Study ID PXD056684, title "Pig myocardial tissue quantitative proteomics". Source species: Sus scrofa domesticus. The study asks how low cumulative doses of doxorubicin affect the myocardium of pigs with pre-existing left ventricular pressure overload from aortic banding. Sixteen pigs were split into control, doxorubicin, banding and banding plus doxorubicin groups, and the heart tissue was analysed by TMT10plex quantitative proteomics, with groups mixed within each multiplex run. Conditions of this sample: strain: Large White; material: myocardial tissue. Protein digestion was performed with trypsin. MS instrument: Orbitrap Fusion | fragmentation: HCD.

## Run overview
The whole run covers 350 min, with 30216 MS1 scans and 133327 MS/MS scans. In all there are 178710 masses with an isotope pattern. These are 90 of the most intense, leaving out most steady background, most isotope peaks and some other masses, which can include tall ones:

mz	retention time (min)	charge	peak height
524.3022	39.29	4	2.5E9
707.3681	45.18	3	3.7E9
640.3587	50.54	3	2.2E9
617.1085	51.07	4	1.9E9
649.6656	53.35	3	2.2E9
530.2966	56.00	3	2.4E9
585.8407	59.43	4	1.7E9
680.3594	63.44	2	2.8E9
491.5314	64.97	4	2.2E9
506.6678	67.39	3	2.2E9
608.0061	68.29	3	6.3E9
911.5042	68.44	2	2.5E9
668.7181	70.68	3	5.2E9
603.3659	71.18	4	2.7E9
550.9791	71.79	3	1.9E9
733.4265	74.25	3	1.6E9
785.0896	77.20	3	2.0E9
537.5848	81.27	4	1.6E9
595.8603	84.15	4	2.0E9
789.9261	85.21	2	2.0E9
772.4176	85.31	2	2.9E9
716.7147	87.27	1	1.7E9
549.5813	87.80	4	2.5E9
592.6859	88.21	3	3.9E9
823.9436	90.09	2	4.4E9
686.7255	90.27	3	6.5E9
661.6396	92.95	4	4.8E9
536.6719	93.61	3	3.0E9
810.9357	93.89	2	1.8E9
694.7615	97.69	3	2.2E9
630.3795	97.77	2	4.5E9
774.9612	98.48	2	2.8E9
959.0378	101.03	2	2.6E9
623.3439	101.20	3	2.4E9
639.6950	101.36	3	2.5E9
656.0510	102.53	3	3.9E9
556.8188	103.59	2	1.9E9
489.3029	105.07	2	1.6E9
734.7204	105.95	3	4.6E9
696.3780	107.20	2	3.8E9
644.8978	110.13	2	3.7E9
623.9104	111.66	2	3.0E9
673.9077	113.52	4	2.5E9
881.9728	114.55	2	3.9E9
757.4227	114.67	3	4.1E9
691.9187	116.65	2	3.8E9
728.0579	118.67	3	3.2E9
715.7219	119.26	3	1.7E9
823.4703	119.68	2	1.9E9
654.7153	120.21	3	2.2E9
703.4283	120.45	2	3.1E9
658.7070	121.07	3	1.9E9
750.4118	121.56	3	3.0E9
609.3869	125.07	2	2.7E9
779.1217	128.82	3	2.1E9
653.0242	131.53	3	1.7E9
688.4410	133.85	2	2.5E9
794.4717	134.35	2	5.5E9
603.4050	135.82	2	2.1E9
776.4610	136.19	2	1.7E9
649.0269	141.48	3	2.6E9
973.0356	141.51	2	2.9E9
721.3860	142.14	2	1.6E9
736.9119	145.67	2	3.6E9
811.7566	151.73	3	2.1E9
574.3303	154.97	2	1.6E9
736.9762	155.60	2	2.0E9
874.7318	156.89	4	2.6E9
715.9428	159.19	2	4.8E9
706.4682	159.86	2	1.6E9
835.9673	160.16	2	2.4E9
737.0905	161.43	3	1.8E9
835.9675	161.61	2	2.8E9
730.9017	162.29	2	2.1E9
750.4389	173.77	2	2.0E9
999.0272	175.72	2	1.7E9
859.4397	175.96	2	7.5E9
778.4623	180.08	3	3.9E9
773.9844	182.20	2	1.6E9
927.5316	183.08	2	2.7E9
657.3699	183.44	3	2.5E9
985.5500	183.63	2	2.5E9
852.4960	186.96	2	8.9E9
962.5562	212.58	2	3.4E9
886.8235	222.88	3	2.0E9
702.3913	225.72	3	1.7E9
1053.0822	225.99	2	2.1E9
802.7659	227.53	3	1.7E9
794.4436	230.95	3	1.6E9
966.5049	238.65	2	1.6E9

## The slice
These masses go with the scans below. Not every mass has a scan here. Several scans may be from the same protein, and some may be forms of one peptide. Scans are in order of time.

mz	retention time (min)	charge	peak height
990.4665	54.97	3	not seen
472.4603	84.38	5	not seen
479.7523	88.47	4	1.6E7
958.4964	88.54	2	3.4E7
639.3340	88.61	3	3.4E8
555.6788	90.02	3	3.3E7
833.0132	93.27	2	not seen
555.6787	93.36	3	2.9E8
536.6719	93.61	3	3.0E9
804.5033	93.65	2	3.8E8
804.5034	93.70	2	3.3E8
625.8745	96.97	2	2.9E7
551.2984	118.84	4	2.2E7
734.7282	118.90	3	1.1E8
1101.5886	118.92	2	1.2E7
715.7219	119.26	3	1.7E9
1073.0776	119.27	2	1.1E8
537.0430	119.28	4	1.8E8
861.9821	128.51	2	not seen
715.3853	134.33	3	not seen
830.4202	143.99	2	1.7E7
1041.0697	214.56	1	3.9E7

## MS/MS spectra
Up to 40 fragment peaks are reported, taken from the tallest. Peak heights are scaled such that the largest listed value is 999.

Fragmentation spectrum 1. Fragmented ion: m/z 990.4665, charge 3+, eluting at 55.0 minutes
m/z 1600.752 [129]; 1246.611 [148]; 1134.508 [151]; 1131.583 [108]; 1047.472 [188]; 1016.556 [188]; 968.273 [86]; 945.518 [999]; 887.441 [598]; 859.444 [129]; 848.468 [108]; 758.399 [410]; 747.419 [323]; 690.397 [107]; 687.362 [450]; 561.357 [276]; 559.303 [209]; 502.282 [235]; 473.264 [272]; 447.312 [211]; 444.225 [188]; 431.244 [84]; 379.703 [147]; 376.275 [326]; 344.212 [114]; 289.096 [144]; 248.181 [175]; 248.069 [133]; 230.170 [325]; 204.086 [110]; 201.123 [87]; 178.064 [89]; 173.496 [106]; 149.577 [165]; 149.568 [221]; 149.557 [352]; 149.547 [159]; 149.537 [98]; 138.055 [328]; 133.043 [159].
Proposed sequence: [TMT6plex]-NSAGQAEC[Carbamidomethyl]SC[Carbamidomethyl]QVTVDDAPTGENAK[TMT6plex] selected as M+2 (secure)
From: Myosin light chain kinase, smooth muscle (A0A480W370)
Fragment ions:
m/z 1600.752 [129] (none); 1246.611 [148] (y10); 1134.508 [151] (b9); 1131.583 [108] (y9); 1047.472 [188] (b8); 1016.556 [188] (y8); 968.273 [86] (none); 945.518 [999] (y7); 887.441 [598] (b7); 859.444 [129] (a7); 848.468 [108] (y6); 758.399 [410] (b6); 747.419 [323] (y5); 690.397 [107] (y4); 687.362 [450] (b5); 561.357 [276] (y3); 559.303 [209] (b4); 502.282 [235] (b3); 473.264 [272] (y7^2); 447.312 [211] (y2); 444.225 [188] (none); 431.244 [84] (b2); 379.703 [147] (none); 376.275 [326] (y1); 344.212 [114] (b1); 289.096 [144] (internal-C[Carbamidomethyl]Q); 248.181 [175] (none); 248.069 [133] (internal-C[Carbamidomethyl]S); 230.170 [325] (intact tag); 204.086 [110] (none); 201.123 [87] (internal-VT); 178.064 [89] (none); 173.496 [106] (none); 149.577 [165] (none); 149.568 [221] (none); 149.557 [352] (none); 149.547 [159] (none); 149.537 [98] (none); 138.055 [328] (none); 133.043 [159] (imm. C(cam)).

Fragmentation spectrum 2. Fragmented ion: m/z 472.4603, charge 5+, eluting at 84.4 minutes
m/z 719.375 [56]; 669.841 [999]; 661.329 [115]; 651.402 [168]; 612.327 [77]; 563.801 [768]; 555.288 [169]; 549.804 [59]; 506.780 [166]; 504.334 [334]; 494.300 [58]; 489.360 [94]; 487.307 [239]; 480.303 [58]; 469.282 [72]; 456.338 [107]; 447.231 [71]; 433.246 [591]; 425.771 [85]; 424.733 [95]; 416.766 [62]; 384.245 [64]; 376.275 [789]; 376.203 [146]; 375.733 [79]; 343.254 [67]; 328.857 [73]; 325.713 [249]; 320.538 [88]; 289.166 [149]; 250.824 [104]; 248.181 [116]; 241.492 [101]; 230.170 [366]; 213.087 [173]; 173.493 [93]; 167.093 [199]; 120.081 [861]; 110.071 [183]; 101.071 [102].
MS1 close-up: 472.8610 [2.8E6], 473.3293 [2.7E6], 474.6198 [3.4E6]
Proposed sequence: [TMT6plex]-RLGH[Carbamidomethyl]DFNPDVQAAFQK[TMT6plex] (favoured)
From: Hemoglobin subunit beta (HBB, P02067) (or a close relative), if the peptide is right
Fragment ions:
m/z 719.375 [56] (b10^2); 669.841 [999] (b9^2); 661.329 [115] (b9-17^2); 651.402 [168] (y3); 612.327 [77] (b8^2); 563.801 [768] (b7^2); 555.288 [169] (b7-17^2); 549.804 [59] (none); 506.780 [166] (b6^2); 504.334 [334] (y2); 494.300 [58] (none); 489.360 [94] (none); 487.307 [239] (y2-17); 480.303 [58] (none); 469.282 [72] (none); 456.338 [107] (none); 447.231 [71] (none); 433.246 [591] (b5^2); 425.771 [85] (none); 424.733 [95] (b5-17^2); 416.766 [62] (none); 384.245 [64] (none); 376.275 [789] (y1); 376.203 [146] (b7^3); 375.733 [79] (b4^2); 343.254 [67] (none); 328.857 [73] (none); 325.713 [249] (none); 320.538 [88] (none); 289.166 [149] (b5^3); 250.824 [104] (b4^3); 248.181 [116] (none); 241.492 [101] (none); 230.170 [366] (intact tag); 213.087 [173] (internal-PD); 173.493 [93] (none); 167.093 [199] (none); 120.081 [861] (imm. F); 110.071 [183] (imm. H); 101.071 [102] (imm. Q).

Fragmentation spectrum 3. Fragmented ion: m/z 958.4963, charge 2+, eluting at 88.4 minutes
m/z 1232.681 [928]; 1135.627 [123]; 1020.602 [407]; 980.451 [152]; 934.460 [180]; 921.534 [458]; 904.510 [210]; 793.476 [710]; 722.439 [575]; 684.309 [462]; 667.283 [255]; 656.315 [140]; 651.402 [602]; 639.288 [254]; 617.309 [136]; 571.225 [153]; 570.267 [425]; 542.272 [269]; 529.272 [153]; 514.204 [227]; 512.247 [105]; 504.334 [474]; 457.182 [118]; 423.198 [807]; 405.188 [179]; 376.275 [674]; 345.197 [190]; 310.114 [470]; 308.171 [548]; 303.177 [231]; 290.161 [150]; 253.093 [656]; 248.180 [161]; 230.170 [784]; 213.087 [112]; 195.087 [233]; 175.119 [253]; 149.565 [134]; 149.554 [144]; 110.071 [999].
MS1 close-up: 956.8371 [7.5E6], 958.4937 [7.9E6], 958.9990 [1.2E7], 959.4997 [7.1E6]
Proposed sequence: LGHDFNPDVQAAFQK[TMT6plex] (secure)
From: Hemoglobin subunit beta (HBB, P02067) (or a close relative)
Fragment ions:
m/z 1232.681 [928] (y9); 1135.627 [123] (y8); 1020.602 [407] (y7); 980.451 [152] (none); 934.460 [180] (none); 921.534 [458] (y6); 904.510 [210] (y6-17); 793.476 [710] (y5); 722.439 [575] (y4); 684.309 [462] (b6); 667.283 [255] (b6-17); 656.315 [140] (a6); 651.402 [602] (y3); 639.288 [254] (none); 617.309 [136] (none); 571.225 [153] (none); 570.267 [425] (b5); 542.272 [269] (a5); 529.272 [153] (none); 514.204 [227] (internal-HDFN); 512.247 [105] (none); 504.334 [474] (y2); 457.182 [118] (internal-GHDF); 423.198 [807] (b4); 405.188 [179] (b4-18); 376.275 [674] (y1); 345.197 [190] (none); 310.114 [470] (internal-GHD); 308.171 [548] (b3); 303.177 [231] (none); 290.161 [150] (b3-18); 253.093 [656] (internal-HD); 248.180 [161] (none); 230.170 [784] (intact tag); 213.087 [112] (internal-PD); 195.087 [233] (internal-GH); 175.119 [253] (none); 149.565 [134] (none); 149.554 [144] (none); 110.071 [999] (imm. H).

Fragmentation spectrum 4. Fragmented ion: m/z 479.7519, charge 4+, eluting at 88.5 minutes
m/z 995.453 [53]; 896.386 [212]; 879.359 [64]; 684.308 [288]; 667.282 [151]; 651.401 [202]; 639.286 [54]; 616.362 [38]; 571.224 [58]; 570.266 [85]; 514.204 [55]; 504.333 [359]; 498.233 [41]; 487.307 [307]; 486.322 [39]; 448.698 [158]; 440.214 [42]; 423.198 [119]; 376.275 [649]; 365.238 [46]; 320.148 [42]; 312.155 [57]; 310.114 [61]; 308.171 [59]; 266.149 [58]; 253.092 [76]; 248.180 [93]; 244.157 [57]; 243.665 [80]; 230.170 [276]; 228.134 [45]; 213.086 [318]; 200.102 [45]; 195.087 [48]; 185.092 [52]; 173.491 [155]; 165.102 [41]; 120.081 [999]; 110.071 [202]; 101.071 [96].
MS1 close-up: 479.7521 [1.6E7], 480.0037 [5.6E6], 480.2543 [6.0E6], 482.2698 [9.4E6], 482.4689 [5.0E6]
The same neutral mass as scan 3, at another charge and at about the same time. Shared peaks include scan 3's b3, b4, b5, b6, y1, y2 and y3.
Proposed sequence: LGHDFNPDVQAAFQK[TMT6plex] (secure)
From: Hemoglobin subunit beta (HBB, P02067) (or a close relative)
Fragment ions:
m/z 995.453 [53] (b9); 896.386 [212] (b8); 879.359 [64] (b8-17); 684.308 [288] (b6); 667.282 [151] (b6-17); 651.401 [202] (y3); 639.286 [54] (none); 616.362 [38] (none); 571.224 [58] (none); 570.266 [85] (b5); 514.204 [55] (internal-HDFN); 504.333 [359] (y2); 498.233 [41] (b9^2); 487.307 [307] (y2-17); 486.322 [39] (y2-18); 448.698 [158] (b8^2); 440.214 [42] (internal-PDVQ); 423.198 [119] (b4); 376.275 [649] (y1); 365.238 [46] (none); 320.148 [42] (none); 312.155 [57] (internal-PDV); 310.114 [61] (internal-GHD); 308.171 [59] (b3); 266.149 [58] (none); 253.092 [76] (internal-HD); 248.180 [93] (none); 244.157 [57] (y2-17^2); 243.665 [80] (none); 230.170 [276] (intact tag); 228.134 [45] (internal-VQ); 213.086 [318] (internal-PD); 200.102 [45] (internal-QA); 195.087 [48] (internal-GH); 185.092 [52] (internal-PD-28); 173.491 [155] (none); 165.102 [41] (none); 120.081 [999] (imm. F); 110.071 [202] (imm. H); 101.071 [96] (imm. Q).

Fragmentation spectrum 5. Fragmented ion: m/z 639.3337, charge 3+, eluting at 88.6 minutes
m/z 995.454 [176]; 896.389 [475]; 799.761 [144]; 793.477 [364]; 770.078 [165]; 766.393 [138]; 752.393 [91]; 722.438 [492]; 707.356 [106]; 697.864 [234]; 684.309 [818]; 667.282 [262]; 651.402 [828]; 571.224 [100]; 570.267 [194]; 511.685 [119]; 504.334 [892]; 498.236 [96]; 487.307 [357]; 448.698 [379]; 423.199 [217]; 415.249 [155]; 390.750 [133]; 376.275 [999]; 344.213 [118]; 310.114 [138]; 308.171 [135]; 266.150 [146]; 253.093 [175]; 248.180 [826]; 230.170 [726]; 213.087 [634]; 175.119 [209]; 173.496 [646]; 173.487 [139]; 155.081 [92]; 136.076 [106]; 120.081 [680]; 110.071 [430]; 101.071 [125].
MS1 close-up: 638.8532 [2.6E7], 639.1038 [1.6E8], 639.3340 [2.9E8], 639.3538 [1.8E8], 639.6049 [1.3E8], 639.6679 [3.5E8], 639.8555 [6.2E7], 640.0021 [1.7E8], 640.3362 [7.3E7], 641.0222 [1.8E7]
Same neutral mass as scan 4, in a different charge state and at about the same time. The peaks in common include scan 4's b6, b8, b8^2, b9, b9^2, y1, y2 and y3.
Proposed sequence: LGHDFNPDVQAAFQK[TMT6plex] (secure)
From: Hemoglobin subunit beta (HBB, P02067) (or a close relative)
Fragment ions:
m/z 995.454 [176] (b9); 896.389 [475] (b8); 799.761 [144] (none); 793.477 [364] (y5); 770.078 [165] (none); 766.393 [138] (none); 752.393 [91] (none); 722.438 [492] (y4); 707.356 [106] (none); 697.864 [234] (none); 684.309 [818] (b6); 667.282 [262] (b6-17); 651.402 [828] (y3); 571.224 [100] (none); 570.267 [194] (b5); 511.685 [119] (none); 504.334 [892] (y2); 498.236 [96] (b9^2); 487.307 [357] (y2-17); 448.698 [379] (b8^2); 423.199 [217] (b4); 415.249 [155] (none); 390.750 [133] (none); 376.275 [999] (y1); 344.213 [118] (none); 310.114 [138] (internal-GHD); 308.171 [135] (b3); 266.150 [146] (none); 253.093 [175] (internal-HD); 248.180 [826] (none); 230.170 [726] (intact tag); 213.087 [634] (internal-PD); 175.119 [209] (none); 173.496 [646] (none); 173.487 [139] (none); 155.081 [92] (none); 136.076 [106] (none); 120.081 [680] (imm. F); 110.071 [430] (imm. H); 101.071 [125] (imm. Q).

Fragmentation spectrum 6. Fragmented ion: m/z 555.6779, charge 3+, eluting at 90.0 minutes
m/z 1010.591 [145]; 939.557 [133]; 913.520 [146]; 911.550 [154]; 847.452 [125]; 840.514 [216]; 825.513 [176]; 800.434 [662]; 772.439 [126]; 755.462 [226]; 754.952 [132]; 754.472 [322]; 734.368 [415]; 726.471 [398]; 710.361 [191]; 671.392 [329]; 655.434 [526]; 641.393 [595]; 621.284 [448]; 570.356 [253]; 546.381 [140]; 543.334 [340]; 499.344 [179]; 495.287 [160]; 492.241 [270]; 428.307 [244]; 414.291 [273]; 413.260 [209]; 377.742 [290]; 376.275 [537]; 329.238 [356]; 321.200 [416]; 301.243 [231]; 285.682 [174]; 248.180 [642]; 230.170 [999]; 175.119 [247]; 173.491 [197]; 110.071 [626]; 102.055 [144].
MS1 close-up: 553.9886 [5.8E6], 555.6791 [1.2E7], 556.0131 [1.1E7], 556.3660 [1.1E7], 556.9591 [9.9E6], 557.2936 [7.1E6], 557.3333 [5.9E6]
Proposed sequence: [TMT6plex]-VVAGVANALAH[Carbamidomethyl]K[TMT6plex] (probable)
From: Hemoglobin subunit beta (HBB, P02067) (or a close relative)
Fragment ions:
m/z 1010.591 [145] (y7); 939.557 [133] (y6); 913.520 [146] (none); 911.550 [154] (b8); 847.452 [125] (none); 840.514 [216] (b7); 825.513 [176] (y5); 800.434 [662] (none); 772.439 [126] (none); 755.462 [226] (none); 754.952 [132] (none); 754.472 [322] (y4); 734.368 [415] (none); 726.471 [398] (b6); 710.361 [191] (none); 671.392 [329] (none); 655.434 [526] (b5); 641.393 [595] (y3); 621.284 [448] (none); 570.356 [253] (y2); 546.381 [140] (none); 543.334 [340] (none); 499.344 [179] (b3); 495.287 [160] (none); 492.241 [270] (none); 428.307 [244] (b2); 414.291 [273] (none); 413.260 [209] (y5^2); 377.742 [290] (y4^2); 376.275 [537] (y1); 329.238 [356] (b1); 321.200 [416] (y3^2); 301.243 [231] (a1); 285.682 [174] (y2^2); 248.180 [642] (none); 230.170 [999] (intact tag); 175.119 [247] (none); 173.491 [197] (none); 110.071 [626] (imm. H); 102.055 [144] (none).

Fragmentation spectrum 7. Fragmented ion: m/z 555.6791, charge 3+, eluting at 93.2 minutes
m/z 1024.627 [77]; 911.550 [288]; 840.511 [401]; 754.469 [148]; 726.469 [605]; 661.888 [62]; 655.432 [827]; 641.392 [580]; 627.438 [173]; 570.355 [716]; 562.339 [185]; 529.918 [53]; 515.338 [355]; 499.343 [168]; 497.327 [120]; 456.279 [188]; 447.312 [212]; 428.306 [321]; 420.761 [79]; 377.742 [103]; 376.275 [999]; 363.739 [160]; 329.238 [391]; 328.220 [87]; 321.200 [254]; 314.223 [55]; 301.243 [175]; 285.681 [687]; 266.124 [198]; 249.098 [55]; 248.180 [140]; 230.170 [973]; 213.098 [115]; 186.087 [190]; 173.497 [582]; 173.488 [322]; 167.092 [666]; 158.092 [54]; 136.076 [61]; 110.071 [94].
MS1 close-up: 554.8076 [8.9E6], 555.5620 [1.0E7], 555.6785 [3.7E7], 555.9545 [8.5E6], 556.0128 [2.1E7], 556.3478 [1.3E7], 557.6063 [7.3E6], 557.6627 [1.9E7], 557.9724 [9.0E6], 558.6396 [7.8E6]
The same precursor as scan 6, but 3 min later. Shared peaks include that scan's b8, y1, y2, y2^2, y3, y3^2, y4 and y4^2.
Proposed sequence: [TMT6plex]-VVAGVANALAH[Carbamidomethyl]K[TMT6plex] (probable)
From: Hemoglobin subunit beta (HBB, P02067) (or a close relative)
Fragment ions:
m/z 1024.627 [77] (b9); 911.550 [288] (b8); 840.511 [401] (b7); 754.469 [148] (y4); 726.469 [605] (b6); 661.888 [62] (none); 655.432 [827] (b5); 641.392 [580] (y3); 627.438 [173] (a5); 570.355 [716] (y2); 562.339 [185] (none); 529.918 [53] (none); 515.338 [355] (none); 499.343 [168] (b3); 497.327 [120] (none); 456.279 [188] (none); 447.312 [212] (none); 428.306 [321] (b2); 420.761 [79] (none); 377.742 [103] (y4^2); 376.275 [999] (y1); 363.739 [160] (none); 329.238 [391] (b1); 328.220 [87] (none); 321.200 [254] (y3^2); 314.223 [55] (none); 301.243 [175] (a1); 285.681 [687] (y2^2); 266.124 [198] (internal-AH[Carbamidomethyl]); 249.098 [55] (none); 248.180 [140] (none); 230.170 [973] (intact tag); 213.098 [115] (none); 186.087 [190] (internal-AN); 173.497 [582] (none); 173.488 [322] (none); 167.092 [666] (none); 158.092 [54] (internal-AN-28); 136.076 [61] (none); 110.071 [94] (imm. H).

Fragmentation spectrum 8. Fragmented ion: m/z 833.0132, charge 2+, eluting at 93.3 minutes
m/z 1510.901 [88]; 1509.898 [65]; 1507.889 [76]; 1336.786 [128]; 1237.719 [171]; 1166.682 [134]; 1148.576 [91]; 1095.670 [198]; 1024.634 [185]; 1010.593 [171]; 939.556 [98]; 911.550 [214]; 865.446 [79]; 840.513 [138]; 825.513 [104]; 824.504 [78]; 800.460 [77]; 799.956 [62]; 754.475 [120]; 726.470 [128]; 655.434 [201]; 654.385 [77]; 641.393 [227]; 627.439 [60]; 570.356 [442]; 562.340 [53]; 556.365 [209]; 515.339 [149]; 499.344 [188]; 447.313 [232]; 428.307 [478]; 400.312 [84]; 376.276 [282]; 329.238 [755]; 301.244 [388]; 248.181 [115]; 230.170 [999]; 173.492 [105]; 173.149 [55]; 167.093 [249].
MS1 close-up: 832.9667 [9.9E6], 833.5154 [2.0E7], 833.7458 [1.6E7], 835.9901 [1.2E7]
Same neutral mass as scan 6, at another charge, but 3 min later. The peaks in common include scan 6's b8, y1, y2, y3, y4, y5, y6 and y7.
Proposed sequence: [TMT6plex]-VVAGVANALAH[Carbamidomethyl]K[TMT6plex] (probable)
From: Hemoglobin subunit beta (HBB, P02067) (or a close relative)
Fragment ions:
m/z 1510.901 [88] (none); 1509.898 [65] (none); 1507.889 [76] (none); 1336.786 [128] (y11); 1237.719 [171] (y10); 1166.682 [134] (y9); 1148.576 [91] (none); 1095.670 [198] (b10); 1024.634 [185] (b9); 1010.593 [171] (y7); 939.556 [98] (y6); 911.550 [214] (b8); 865.446 [79] (none); 840.513 [138] (b7); 825.513 [104] (y5); 824.504 [78] (parent-17^2); 800.460 [77] (none); 799.956 [62] (none); 754.475 [120] (y4); 726.470 [128] (b6); 655.434 [201] (b5); 654.385 [77] (none); 641.393 [227] (y3); 627.439 [60] (a5); 570.356 [442] (y2); 562.340 [53] (none); 556.365 [209] (b4); 515.339 [149] (none); 499.344 [188] (b3); 447.313 [232] (none); 428.307 [478] (b2); 400.312 [84] (a2); 376.276 [282] (y1); 329.238 [755] (b1); 301.244 [388] (a1); 248.181 [115] (none); 230.170 [999] (intact tag); 173.492 [105] (none); 173.149 [55] (none); 167.093 [249] (none).

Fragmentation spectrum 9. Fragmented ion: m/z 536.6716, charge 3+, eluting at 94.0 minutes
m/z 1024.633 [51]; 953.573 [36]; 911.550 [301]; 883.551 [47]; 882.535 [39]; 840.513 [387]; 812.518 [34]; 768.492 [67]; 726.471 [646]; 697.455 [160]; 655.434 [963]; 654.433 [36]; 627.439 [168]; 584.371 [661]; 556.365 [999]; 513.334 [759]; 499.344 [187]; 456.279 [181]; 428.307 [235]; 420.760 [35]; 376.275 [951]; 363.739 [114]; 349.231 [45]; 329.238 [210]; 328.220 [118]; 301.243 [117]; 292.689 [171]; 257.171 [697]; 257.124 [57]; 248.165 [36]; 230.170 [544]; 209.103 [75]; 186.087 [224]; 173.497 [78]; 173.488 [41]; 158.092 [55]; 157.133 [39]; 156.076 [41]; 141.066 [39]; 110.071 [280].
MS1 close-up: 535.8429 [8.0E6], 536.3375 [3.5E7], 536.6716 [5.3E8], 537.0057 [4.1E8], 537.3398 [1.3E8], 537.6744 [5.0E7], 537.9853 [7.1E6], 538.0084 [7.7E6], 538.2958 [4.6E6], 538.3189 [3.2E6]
Compared with scan 8, this peptide measures about 57.02 Da lighter. The peaks in common include scan 8's b3, b4, b5, b6, b7, b8, b9 and y1. Shifted by that mass: scan 8's y2 to 513.334, y3 to 584.371, y4 to 697.455, y5 to 768.492, y6 to 882.535.
Proposed sequence: [TMT6plex]-VVAGVANALAHK[TMT6plex] (secure)
From: Hemoglobin subunit beta (HBB, P02067) (or a close relative)
Fragment ions:
m/z 1024.633 [51] (b9); 953.573 [36] (y7); 911.550 [301] (b8); 883.551 [47] (a8); 882.535 [39] (y6); 840.513 [387] (b7); 812.518 [34] (a7); 768.492 [67] (y5); 726.471 [646] (b6); 697.455 [160] (y4); 655.434 [963] (b5); 654.433 [36] (none); 627.439 [168] (a5); 584.371 [661] (y3); 556.365 [999] (b4); 513.334 [759] (y2); 499.344 [187] (b3); 456.279 [181] (none); 428.307 [235] (b2); 420.760 [35] (none); 376.275 [951] (y1); 363.739 [114] (none); 349.231 [45] (y4^2); 329.238 [210] (b1); 328.220 [118] (none); 301.243 [117] (a1); 292.689 [171] (y3^2); 257.171 [697] (y2^2); 257.124 [57] (internal-ANA); 248.165 [36] (none); 230.170 [544] (intact tag); 209.103 [75] (internal-AH); 186.087 [224] (internal-AN); 173.497 [78] (none); 173.488 [41] (none); 158.092 [55] (internal-AN-28); 157.133 [39] (none); 156.076 [41] (none); 141.066 [39] (none); 110.071 [280] (imm. H).

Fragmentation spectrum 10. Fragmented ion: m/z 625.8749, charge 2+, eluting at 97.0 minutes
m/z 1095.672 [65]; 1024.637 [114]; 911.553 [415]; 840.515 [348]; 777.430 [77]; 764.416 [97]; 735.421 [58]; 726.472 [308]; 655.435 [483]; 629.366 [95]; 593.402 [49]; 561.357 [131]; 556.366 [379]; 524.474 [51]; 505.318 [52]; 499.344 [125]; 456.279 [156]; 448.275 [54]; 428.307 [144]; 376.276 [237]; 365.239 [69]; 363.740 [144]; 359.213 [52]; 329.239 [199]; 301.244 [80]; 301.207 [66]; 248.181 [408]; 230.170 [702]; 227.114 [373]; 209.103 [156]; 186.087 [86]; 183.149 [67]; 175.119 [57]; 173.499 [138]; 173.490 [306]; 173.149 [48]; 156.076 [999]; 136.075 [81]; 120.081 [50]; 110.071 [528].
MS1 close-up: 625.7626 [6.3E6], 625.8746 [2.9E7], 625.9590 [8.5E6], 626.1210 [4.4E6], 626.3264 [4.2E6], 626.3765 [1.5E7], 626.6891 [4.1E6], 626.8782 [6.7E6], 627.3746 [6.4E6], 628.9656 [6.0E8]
Relative to scan 9, the neutral mass is about 357.26 Da lighter. Recurring here: that scan's b2, b3, b4, b5, b6, b7, b8 and b9. Shifted by that mass: that scan's y2 to 156.076 (y1 here), y3 to 227.114 (y2 here).
Proposed sequence: [TMT6plex]-VVAGVANALAH (secure)
From: Hemoglobin subunit beta (HBB, P02067) (or a close relative)
Fragment ions:
m/z 1095.672 [65] (b10); 1024.637 [114] (b9); 911.553 [415] (b8); 840.515 [348] (b7); 777.430 [77] (none); 764.416 [97] (none); 735.421 [58] (none); 726.472 [308] (b6); 655.435 [483] (b5); 629.366 [95] (none); 593.402 [49] (none); 561.357 [131] (none); 556.366 [379] (b4); 524.474 [51] (none); 505.318 [52] (none); 499.344 [125] (b3); 456.279 [156] (none); 448.275 [54] (none); 428.307 [144] (b2); 376.276 [237] (none); 365.239 [69] (none); 363.740 [144] (none); 359.213 [52] (none); 329.239 [199] (b1); 301.244 [80] (a1); 301.207 [66] (none); 248.181 [408] (none); 230.170 [702] (intact tag); 227.114 [373] (y2); 209.103 [156] (y2-18); 186.087 [86] (internal-AN); 183.149 [67] (none); 175.119 [57] (none); 173.499 [138] (none); 173.490 [306] (none); 173.149 [48] (none); 156.076 [999] (y1); 136.075 [81] (none); 120.081 [50] (none); 110.071 [528] (imm. H).

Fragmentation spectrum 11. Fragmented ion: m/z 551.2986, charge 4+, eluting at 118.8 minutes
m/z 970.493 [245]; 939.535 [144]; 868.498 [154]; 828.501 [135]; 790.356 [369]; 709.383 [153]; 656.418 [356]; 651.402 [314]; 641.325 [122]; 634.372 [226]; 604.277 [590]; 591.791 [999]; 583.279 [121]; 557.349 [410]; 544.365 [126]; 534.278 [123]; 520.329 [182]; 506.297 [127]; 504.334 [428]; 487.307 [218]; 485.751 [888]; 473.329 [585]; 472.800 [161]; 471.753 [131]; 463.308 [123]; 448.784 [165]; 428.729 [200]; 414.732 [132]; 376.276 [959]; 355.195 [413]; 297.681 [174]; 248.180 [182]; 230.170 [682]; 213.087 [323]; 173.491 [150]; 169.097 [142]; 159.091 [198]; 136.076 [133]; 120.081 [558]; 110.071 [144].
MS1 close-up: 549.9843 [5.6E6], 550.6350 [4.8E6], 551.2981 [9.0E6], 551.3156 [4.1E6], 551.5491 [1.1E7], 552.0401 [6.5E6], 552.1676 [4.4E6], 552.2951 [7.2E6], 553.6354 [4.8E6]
Relative to scan 5, the neutral mass is about 286.19 Da heavier. The peaks in common include that scan's y1, y2 and y3. Shifted by that mass, divided by the ion's charge: that scan's b4 to 709.383, b6 to 970.493, b8^2 to 591.791, b9^2 to 641.325.
Proposed sequence: [TMT6plex]-LGH[Carbamidomethyl]DFNPDVQAAFQK[TMT6plex] (favoured)
From: Hemoglobin subunit beta (HBB, P02067) (or a close relative), if the peptide is right
Fragment ions:
m/z 970.493 [245] (b6); 939.535 [144] (none); 868.498 [154] (none); 828.501 [135] (none); 790.356 [369] (none); 709.383 [153] (b4); 656.418 [356] (none); 651.402 [314] (y3); 641.325 [122] (b9^2); 634.372 [226] (y3-17); 604.277 [590] (none); 591.791 [999] (b8^2); 583.279 [121] (b8-17^2); 557.349 [410] (none); 544.365 [126] (none); 534.278 [123] (b7^2); 520.329 [182] (none); 506.297 [127] (none); 504.334 [428] (y2); 487.307 [218] (y2-17); 485.751 [888] (b6^2); 473.329 [585] (none); 472.800 [161] (none); 471.753 [131] (none); 463.308 [123] (none); 448.784 [165] (none); 428.729 [200] (b5^2); 414.732 [132] (none); 376.276 [959] (y1); 355.195 [413] (b4^2); 297.681 [174] (b3^2); 248.180 [182] (none); 230.170 [682] (intact tag); 213.087 [323] (internal-PD); 173.491 [150] (none); 169.097 [142] (none); 159.091 [198] (none); 136.076 [133] (none); 120.081 [558] (imm. F); 110.071 [144] (imm. H).

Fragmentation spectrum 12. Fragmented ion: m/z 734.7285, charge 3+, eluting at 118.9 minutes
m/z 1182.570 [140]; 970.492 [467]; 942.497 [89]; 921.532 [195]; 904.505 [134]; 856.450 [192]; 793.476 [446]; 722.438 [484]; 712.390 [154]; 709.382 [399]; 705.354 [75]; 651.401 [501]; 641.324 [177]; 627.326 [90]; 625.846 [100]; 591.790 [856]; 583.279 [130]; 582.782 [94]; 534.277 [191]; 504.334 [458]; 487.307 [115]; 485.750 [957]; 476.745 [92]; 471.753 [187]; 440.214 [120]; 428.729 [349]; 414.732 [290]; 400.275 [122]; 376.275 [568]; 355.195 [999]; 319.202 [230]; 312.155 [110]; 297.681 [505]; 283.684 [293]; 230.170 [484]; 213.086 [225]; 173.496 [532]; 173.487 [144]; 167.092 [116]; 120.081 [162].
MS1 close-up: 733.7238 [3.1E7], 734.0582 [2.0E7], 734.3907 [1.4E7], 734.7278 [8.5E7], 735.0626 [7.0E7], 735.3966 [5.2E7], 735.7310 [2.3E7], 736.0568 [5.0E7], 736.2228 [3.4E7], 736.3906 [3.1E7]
Compared with scan 5, this peptide measures about 286.18 Da heavier. The peaks in common include scan 5's y1, y2, y3, y4 and y5. Shifted by that mass, divided by the ion's charge: scan 5's b4 to 709.382, b5 to 856.450, b6 to 970.492, b8 to 1182.570, b8^2 to 591.790.
Proposed sequence: [TMT6plex]-LGH[Carbamidomethyl]DFNPDVQAAFQK[TMT6plex] (favoured)
From: Hemoglobin subunit beta (HBB, P02067) (or a close relative), if the peptide is right
Fragment ions:
m/z 1182.570 [140] (b8); 970.492 [467] (b6); 942.497 [89] (a6); 921.532 [195] (y6); 904.505 [134] (y6-17); 856.450 [192] (b5); 793.476 [446] (y5); 722.438 [484] (y4); 712.390 [154] (none); 709.382 [399] (b4); 705.354 [75] (b10^2); 651.401 [501] (y3); 641.324 [177] (b9^2); 627.326 [90] (none); 625.846 [100] (none); 591.790 [856] (b8^2); 583.279 [130] (b8-17^2); 582.782 [94] (b8-18^2); 534.277 [191] (b7^2); 504.334 [458] (y2); 487.307 [115] (y2-17); 485.750 [957] (b6^2); 476.745 [92] (b6-18^2); 471.753 [187] (none); 440.214 [120] (internal-PDVQ); 428.729 [349] (b5^2); 414.732 [290] (none); 400.275 [122] (b2); 376.275 [568] (y1); 355.195 [999] (b4^2); 319.202 [230] (none); 312.155 [110] (internal-PDV); 297.681 [505] (b3^2); 283.684 [293] (none); 230.170 [484] (intact tag); 213.086 [225] (internal-PD); 173.496 [532] (none); 173.487 [144] (none); 167.092 [116] (none); 120.081 [162] (imm. F).

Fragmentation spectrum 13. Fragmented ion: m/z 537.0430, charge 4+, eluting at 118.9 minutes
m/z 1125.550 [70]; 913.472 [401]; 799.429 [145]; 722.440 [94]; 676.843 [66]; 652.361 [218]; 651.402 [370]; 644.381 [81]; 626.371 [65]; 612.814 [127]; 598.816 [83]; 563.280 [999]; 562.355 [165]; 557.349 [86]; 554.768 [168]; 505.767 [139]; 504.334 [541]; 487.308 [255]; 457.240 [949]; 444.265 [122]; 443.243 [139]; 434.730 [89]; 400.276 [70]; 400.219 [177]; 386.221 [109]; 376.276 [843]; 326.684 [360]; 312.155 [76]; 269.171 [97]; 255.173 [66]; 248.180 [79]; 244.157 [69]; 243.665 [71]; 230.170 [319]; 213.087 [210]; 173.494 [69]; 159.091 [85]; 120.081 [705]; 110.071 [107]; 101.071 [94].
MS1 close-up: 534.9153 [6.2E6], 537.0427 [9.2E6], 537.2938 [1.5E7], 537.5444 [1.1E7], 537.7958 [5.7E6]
Against scan 5, the neutral mass is about 229.16 Da heavier. Shared peaks include scan 5's y1, y2, y3 and y4. Shifted by that mass, divided by the ion's charge: scan 5's b4 to 652.361, b5 to 799.429, b6 to 913.472, b8 to 1125.550, b8^2 to 563.280.
Proposed sequence: [TMT6plex]-LGHDFNPDVQAAFQK[TMT6plex] (secure)
From: Hemoglobin subunit beta (HBB, P02067) (or a close relative)
Fragment ions:
m/z 1125.550 [70] (b8); 913.472 [401] (b6); 799.429 [145] (b5); 722.440 [94] (y4); 676.843 [66] (b10^2); 652.361 [218] (b4); 651.402 [370] (y3); 644.381 [81] (none); 626.371 [65] (none); 612.814 [127] (b9^2); 598.816 [83] (none); 563.280 [999] (b8^2); 562.355 [165] (none); 557.349 [86] (none); 554.768 [168] (b8-17^2); 505.767 [139] (b7^2); 504.334 [541] (y2); 487.308 [255] (y2-17); 457.240 [949] (b6^2); 444.265 [122] (none); 443.243 [139] (none); 434.730 [89] (none); 400.276 [70] (b2); 400.219 [177] (b5^2); 386.221 [109] (none); 376.276 [843] (y1); 326.684 [360] (b4^2); 312.155 [76] (internal-PDV); 269.171 [97] (b3^2); 255.173 [66] (none); 248.180 [79] (none); 244.157 [69] (y2-17^2); 243.665 [71] (none); 230.170 [319] (intact tag); 213.087 [210] (internal-PD); 173.494 [69] (none); 159.091 [85] (none); 120.081 [705] (imm. F); 110.071 [107] (imm. H); 101.071 [94] (imm. Q).

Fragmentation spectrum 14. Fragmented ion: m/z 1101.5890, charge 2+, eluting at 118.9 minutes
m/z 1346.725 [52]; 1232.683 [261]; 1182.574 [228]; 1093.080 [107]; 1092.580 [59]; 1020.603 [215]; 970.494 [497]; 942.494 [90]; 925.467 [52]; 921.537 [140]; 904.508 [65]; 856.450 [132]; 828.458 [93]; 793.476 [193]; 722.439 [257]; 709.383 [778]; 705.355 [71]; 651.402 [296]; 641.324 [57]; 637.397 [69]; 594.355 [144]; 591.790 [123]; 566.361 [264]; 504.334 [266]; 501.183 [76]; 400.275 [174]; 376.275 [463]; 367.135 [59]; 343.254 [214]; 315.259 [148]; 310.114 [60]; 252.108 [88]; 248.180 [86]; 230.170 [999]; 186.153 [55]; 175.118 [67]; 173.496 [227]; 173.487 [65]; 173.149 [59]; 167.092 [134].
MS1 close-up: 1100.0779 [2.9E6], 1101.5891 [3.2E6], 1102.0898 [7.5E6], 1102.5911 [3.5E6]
Against scan 13, the neutral mass is about 57.02 Da heavier. The peaks in common include scan 13's b2, y1, y2, y3 and y4. Shifted by that mass, divided by the ion's charge: that scan's b4 to 709.383, b5 to 856.450, b6 to 970.494, b8 to 1182.574, b8^2 to 591.790.
Proposed sequence: [TMT6plex]-LGH[Carbamidomethyl]DFNPDVQAAFQK[TMT6plex] (favoured)
From: Hemoglobin subunit beta (HBB, P02067) (or a close relative), if the peptide is right
Fragment ions:
m/z 1346.725 [52] (y10); 1232.683 [261] (y9); 1182.574 [228] (b8); 1093.080 [107] (parent-17^2); 1092.580 [59] (parent-18^2); 1020.603 [215] (y7); 970.494 [497] (b6); 942.494 [90] (a6); 925.467 [52] (none); 921.537 [140] (y6); 904.508 [65] (y6-17); 856.450 [132] (b5); 828.458 [93] (a5); 793.476 [193] (y5); 722.439 [257] (y4); 709.383 [778] (b4); 705.355 [71] (b10^2); 651.402 [296] (y3); 641.324 [57] (b9^2); 637.397 [69] (none); 594.355 [144] (b3); 591.790 [123] (b8^2); 566.361 [264] (a3); 504.334 [266] (y2); 501.183 [76] (none); 400.275 [174] (b2); 376.275 [463] (y1); 367.135 [59] (internal-GH[Carbamidomethyl]D); 343.254 [214] (b1); 315.259 [148] (a1); 310.114 [60] (internal-H[Carbamidomethyl]D); 252.108 [88] (internal-GH[Carbamidomethyl]); 248.180 [86] (none); 230.170 [999] (intact tag); 186.153 [55] (none); 175.118 [67] (none); 173.496 [227] (none); 173.487 [65] (none); 173.149 [59] (none); 167.092 [134] (none).

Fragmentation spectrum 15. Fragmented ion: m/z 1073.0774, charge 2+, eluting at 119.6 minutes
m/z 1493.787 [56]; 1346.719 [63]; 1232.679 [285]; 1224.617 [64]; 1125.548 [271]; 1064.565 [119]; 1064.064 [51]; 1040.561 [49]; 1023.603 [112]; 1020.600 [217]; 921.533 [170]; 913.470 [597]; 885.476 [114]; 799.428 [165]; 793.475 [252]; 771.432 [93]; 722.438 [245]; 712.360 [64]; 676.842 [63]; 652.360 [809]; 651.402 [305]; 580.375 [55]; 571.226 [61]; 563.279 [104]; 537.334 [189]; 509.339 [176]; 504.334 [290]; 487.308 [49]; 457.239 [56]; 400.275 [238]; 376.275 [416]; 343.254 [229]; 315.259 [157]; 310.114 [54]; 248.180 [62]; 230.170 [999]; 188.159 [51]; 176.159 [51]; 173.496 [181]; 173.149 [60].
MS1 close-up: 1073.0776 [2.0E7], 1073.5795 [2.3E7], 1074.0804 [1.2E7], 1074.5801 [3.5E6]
Same neutral mass as scan 13, in a different charge state. Recurring here: that scan's b6, b8, b8^2, b10^2, y1, y2, y3 and y4.
Proposed sequence: [TMT6plex]-LGHDFNPDVQAAFQK[TMT6plex] (secure)
From: Hemoglobin subunit beta (HBB, P02067) (or a close relative)
Fragment ions:
m/z 1493.787 [56] (y11); 1346.719 [63] (y10); 1232.679 [285] (y9); 1224.617 [64] (b9); 1125.548 [271] (b8); 1064.565 [119] (parent-17^2); 1064.064 [51] (parent-18^2); 1040.561 [49] (none); 1023.603 [112] (none); 1020.600 [217] (y7); 921.533 [170] (y6); 913.470 [597] (b6); 885.476 [114] (a6); 799.428 [165] (b5); 793.475 [252] (y5); 771.432 [93] (a5); 722.438 [245] (y4); 712.360 [64] (b11^2); 676.842 [63] (b10^2); 652.360 [809] (b4); 651.402 [305] (y3); 580.375 [55] (none); 571.226 [61] (none); 563.279 [104] (b8^2); 537.334 [189] (b3); 509.339 [176] (a3); 504.334 [290] (y2); 487.308 [49] (y2-17); 457.239 [56] (none); 400.275 [238] (b2); 376.275 [416] (y1); 343.254 [229] (b1); 315.259 [157] (a1); 310.114 [54] (internal-GHD); 248.180 [62] (none); 230.170 [999] (intact tag); 188.159 [51] (none); 176.159 [51] (none); 173.496 [181] (none); 173.149 [60] (none).

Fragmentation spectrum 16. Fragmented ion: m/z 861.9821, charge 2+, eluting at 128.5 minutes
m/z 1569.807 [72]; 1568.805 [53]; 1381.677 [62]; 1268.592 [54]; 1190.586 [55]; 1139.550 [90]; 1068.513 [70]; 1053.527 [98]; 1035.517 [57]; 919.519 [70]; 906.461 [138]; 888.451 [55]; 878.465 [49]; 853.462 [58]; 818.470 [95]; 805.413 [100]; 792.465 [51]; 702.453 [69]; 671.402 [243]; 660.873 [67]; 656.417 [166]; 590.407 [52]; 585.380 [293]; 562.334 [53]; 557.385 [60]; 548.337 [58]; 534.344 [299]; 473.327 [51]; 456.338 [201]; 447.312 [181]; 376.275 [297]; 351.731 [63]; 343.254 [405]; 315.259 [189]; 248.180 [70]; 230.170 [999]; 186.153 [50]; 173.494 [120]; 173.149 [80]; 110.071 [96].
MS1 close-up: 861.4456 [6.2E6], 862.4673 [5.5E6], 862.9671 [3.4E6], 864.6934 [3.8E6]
Proposed sequence: [TMT6plex]-FNPDVQAAFQK[TMT6plex] (uncertain)
From: Hemoglobin subunit beta (HBB, P02067) (or a close relative), if the peptide is right
Fragment ions:
m/z 1569.807 [72] (none); 1568.805 [53] (none); 1381.677 [62] (none); 1268.592 [54] (none); 1190.586 [55] (none); 1139.550 [90] (none); 1068.513 [70] (none); 1053.527 [98] (none); 1035.517 [57] (none); 919.519 [70] (none); 906.461 [138] (none); 888.451 [55] (none); 878.465 [49] (none); 853.462 [58] (parent-17^2); 818.470 [95] (none); 805.413 [100] (none); 792.465 [51] (none); 702.453 [69] (none); 671.402 [243] (none); 660.873 [67] (none); 656.417 [166] (none); 590.407 [52] (none); 585.380 [293] (none); 562.334 [53] (none); 557.385 [60] (none); 548.337 [58] (none); 534.344 [299] (none); 473.327 [51] (none); 456.338 [201] (none); 447.312 [181] (none); 376.275 [297] (y1); 351.731 [63] (none); 343.254 [405] (none); 315.259 [189] (none); 248.180 [70] (none); 230.170 [999] (intact tag); 186.153 [50] (none); 173.494 [120] (none); 173.149 [80] (none); 110.071 [96] (none).

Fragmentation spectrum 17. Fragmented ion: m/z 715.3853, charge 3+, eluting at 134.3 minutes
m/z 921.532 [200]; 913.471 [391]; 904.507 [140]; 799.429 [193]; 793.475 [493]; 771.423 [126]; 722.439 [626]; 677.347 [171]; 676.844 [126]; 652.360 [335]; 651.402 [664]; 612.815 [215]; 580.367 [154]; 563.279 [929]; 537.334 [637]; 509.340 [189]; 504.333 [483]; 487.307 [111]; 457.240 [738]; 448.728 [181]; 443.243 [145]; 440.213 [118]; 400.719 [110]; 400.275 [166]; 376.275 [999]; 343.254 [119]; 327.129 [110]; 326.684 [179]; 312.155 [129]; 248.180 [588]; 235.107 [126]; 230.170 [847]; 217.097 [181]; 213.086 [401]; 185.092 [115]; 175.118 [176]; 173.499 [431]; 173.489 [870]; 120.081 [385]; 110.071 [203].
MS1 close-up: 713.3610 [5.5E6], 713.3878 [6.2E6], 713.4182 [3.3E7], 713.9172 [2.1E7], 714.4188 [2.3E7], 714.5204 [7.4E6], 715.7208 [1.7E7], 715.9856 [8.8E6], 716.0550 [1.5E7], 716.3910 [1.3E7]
Proposed sequence: [TMT6plex]-LGHDFNPNVQAAFQK[TMT6plex] (probable)
From: Hemoglobin subunit beta (HBB, P02067) (or a close relative)
Fragment ions:
m/z 921.532 [200] (y6); 913.471 [391] (b6); 904.507 [140] (y6-17); 799.429 [193] (b5); 793.475 [493] (y5); 771.423 [126] (none); 722.439 [626] (y4); 677.347 [171] (none); 676.844 [126] (none); 652.360 [335] (b4); 651.402 [664] (y3); 612.815 [215] (none); 580.367 [154] (none); 563.279 [929] (none); 537.334 [637] (b3); 509.340 [189] (a3); 504.333 [483] (y2); 487.307 [111] (y2-17); 457.240 [738] (b6^2); 448.728 [181] (b6-17^2); 443.243 [145] (none); 440.213 [118] (none); 400.719 [110] (none); 400.275 [166] (b2); 376.275 [999] (y1); 343.254 [119] (b1); 327.129 [110] (none); 326.684 [179] (b4^2); 312.155 [129] (none); 248.180 [588] (none); 235.107 [126] (none); 230.170 [847] (intact tag); 217.097 [181] (none); 213.086 [401] (none); 185.092 [115] (none); 175.118 [176] (none); 173.499 [431] (none); 173.489 [870] (none); 120.081 [385] (imm. F); 110.071 [203] (imm. H).

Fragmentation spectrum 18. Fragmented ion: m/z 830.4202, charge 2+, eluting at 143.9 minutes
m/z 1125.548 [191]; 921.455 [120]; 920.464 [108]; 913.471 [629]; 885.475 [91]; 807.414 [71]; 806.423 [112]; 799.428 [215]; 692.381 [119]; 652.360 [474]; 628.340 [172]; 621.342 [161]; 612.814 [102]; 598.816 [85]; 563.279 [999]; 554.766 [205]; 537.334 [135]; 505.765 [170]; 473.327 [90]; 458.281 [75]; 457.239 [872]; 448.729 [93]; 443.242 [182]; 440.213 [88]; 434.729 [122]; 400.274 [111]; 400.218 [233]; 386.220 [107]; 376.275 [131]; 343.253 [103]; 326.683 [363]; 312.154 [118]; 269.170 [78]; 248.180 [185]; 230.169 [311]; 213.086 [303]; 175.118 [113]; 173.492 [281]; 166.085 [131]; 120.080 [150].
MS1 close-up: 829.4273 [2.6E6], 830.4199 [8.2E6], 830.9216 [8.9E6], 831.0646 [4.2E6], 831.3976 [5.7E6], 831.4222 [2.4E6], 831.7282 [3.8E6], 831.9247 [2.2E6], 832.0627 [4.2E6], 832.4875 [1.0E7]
Relative to scan 15, the neutral mass is about 485.31 Da lighter. The peaks in common include scan 15's b1, b2, b3, b4, b5, b6, b8 and b8^2. Moved by the same mass: that scan's y3 to 166.085 (y1 here).
Proposed sequence: [TMT6plex]-LGHDFNPDVQAAF (secure)
From: Hemoglobin subunit beta (HBB, P02067) (or a close relative)
Fragment ions:
m/z 1125.548 [191] (b8); 921.455 [120] (none); 920.464 [108] (none); 913.471 [629] (b6); 885.475 [91] (a6); 807.414 [71] (none); 806.423 [112] (none); 799.428 [215] (b5); 692.381 [119] (none); 652.360 [474] (b4); 628.340 [172] (none); 621.342 [161] (none); 612.814 [102] (b9^2); 598.816 [85] (none); 563.279 [999] (b8^2); 554.766 [205] (b8-17^2); 537.334 [135] (b3); 505.765 [170] (b7^2); 473.327 [90] (none); 458.281 [75] (none); 457.239 [872] (b6^2); 448.729 [93] (b6-17^2); 443.242 [182] (none); 440.213 [88] (internal-PDVQ); 434.729 [122] (none); 400.274 [111] (b2); 400.218 [233] (none); 386.220 [107] (none); 376.275 [131] (none); 343.253 [103] (b1); 326.683 [363] (none); 312.154 [118] (internal-PDV); 269.170 [78] (none); 248.180 [185] (none); 230.169 [311] (intact tag); 213.086 [303] (internal-PD); 175.118 [113] (none); 173.492 [281] (none); 166.085 [131] (y1); 120.080 [150] (imm. F).

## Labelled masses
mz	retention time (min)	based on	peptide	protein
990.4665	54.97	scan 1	[TMT6plex]-NSAGQAEC[Carbamidomethyl]SC[Carbamidomethyl]QVTVDDAPTGENAK[TMT6plex] selected as M+2	Myosin light chain kinase, smooth muscle (A0A480W370)
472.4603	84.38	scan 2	[TMT6plex]-RLGH[Carbamidomethyl]DFNPDVQAAFQK[TMT6plex] (uncertain)	HBB (or a close relative), if the peptide is right
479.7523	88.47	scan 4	LGHDFNPDVQAAFQK[TMT6plex]	HBB (or a close relative)
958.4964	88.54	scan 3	LGHDFNPDVQAAFQK[TMT6plex]	HBB (or a close relative)
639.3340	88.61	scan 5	LGHDFNPDVQAAFQK[TMT6plex]	HBB (or a close relative)
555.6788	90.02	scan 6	[TMT6plex]-VVAGVANALAH[Carbamidomethyl]K[TMT6plex]	HBB (or a close relative)
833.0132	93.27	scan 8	[TMT6plex]-VVAGVANALAH[Carbamidomethyl]K[TMT6plex]	HBB (or a close relative)
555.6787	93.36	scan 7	[TMT6plex]-VVAGVANALAH[Carbamidomethyl]K[TMT6plex]	HBB (or a close relative)
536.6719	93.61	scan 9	[TMT6plex]-VVAGVANALAHK[TMT6plex]	HBB (or a close relative)
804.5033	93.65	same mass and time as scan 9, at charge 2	[TMT6plex]-VVAGVANALAHK[TMT6plex]	HBB (or a close relative)
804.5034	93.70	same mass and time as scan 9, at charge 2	[TMT6plex]-VVAGVANALAHK[TMT6plex]	HBB (or a close relative)
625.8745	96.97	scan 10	[TMT6plex]-VVAGVANALAH	HBB (or a close relative)
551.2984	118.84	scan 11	[TMT6plex]-LGH[Carbamidomethyl]DFNPDVQAAFQK[TMT6plex] (uncertain)	HBB (or a close relative), if the peptide is right
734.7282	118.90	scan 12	[TMT6plex]-LGH[Carbamidomethyl]DFNPDVQAAFQK[TMT6plex] (uncertain)	HBB (or a close relative), if the peptide is right
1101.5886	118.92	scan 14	[TMT6plex]-LGH[Carbamidomethyl]DFNPDVQAAFQK[TMT6plex] (uncertain)	HBB (or a close relative), if the peptide is right
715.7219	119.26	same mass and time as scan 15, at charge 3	[TMT6plex]-LGHDFNPDVQAAFQK[TMT6plex]	HBB (or a close relative)
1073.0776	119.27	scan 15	[TMT6plex]-LGHDFNPDVQAAFQK[TMT6plex]	HBB (or a close relative)
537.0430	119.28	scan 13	[TMT6plex]-LGHDFNPDVQAAFQK[TMT6plex]	HBB (or a close relative)
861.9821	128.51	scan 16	[TMT6plex]-FNPDVQAAFQK[TMT6plex] (uncertain)	HBB (or a close relative), if the peptide is right
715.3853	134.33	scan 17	[TMT6plex]-LGHDFNPNVQAAFQK[TMT6plex]	HBB (or a close relative)
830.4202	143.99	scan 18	[TMT6plex]-LGHDFNPDVQAAF	HBB (or a close relative)
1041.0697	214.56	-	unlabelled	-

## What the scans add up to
- Scans 3, 4, 5, 6, 7, 8, 9, 10, 13, 15, 17 and 18: 5 peptides of Hemoglobin subunit beta (HBB, P02067). These scans cover residues 119-145 of its 147 residues. 2 of the peptides could also come from a close relative. Scans 2, 11, 12, 14 and 16 may belong here too.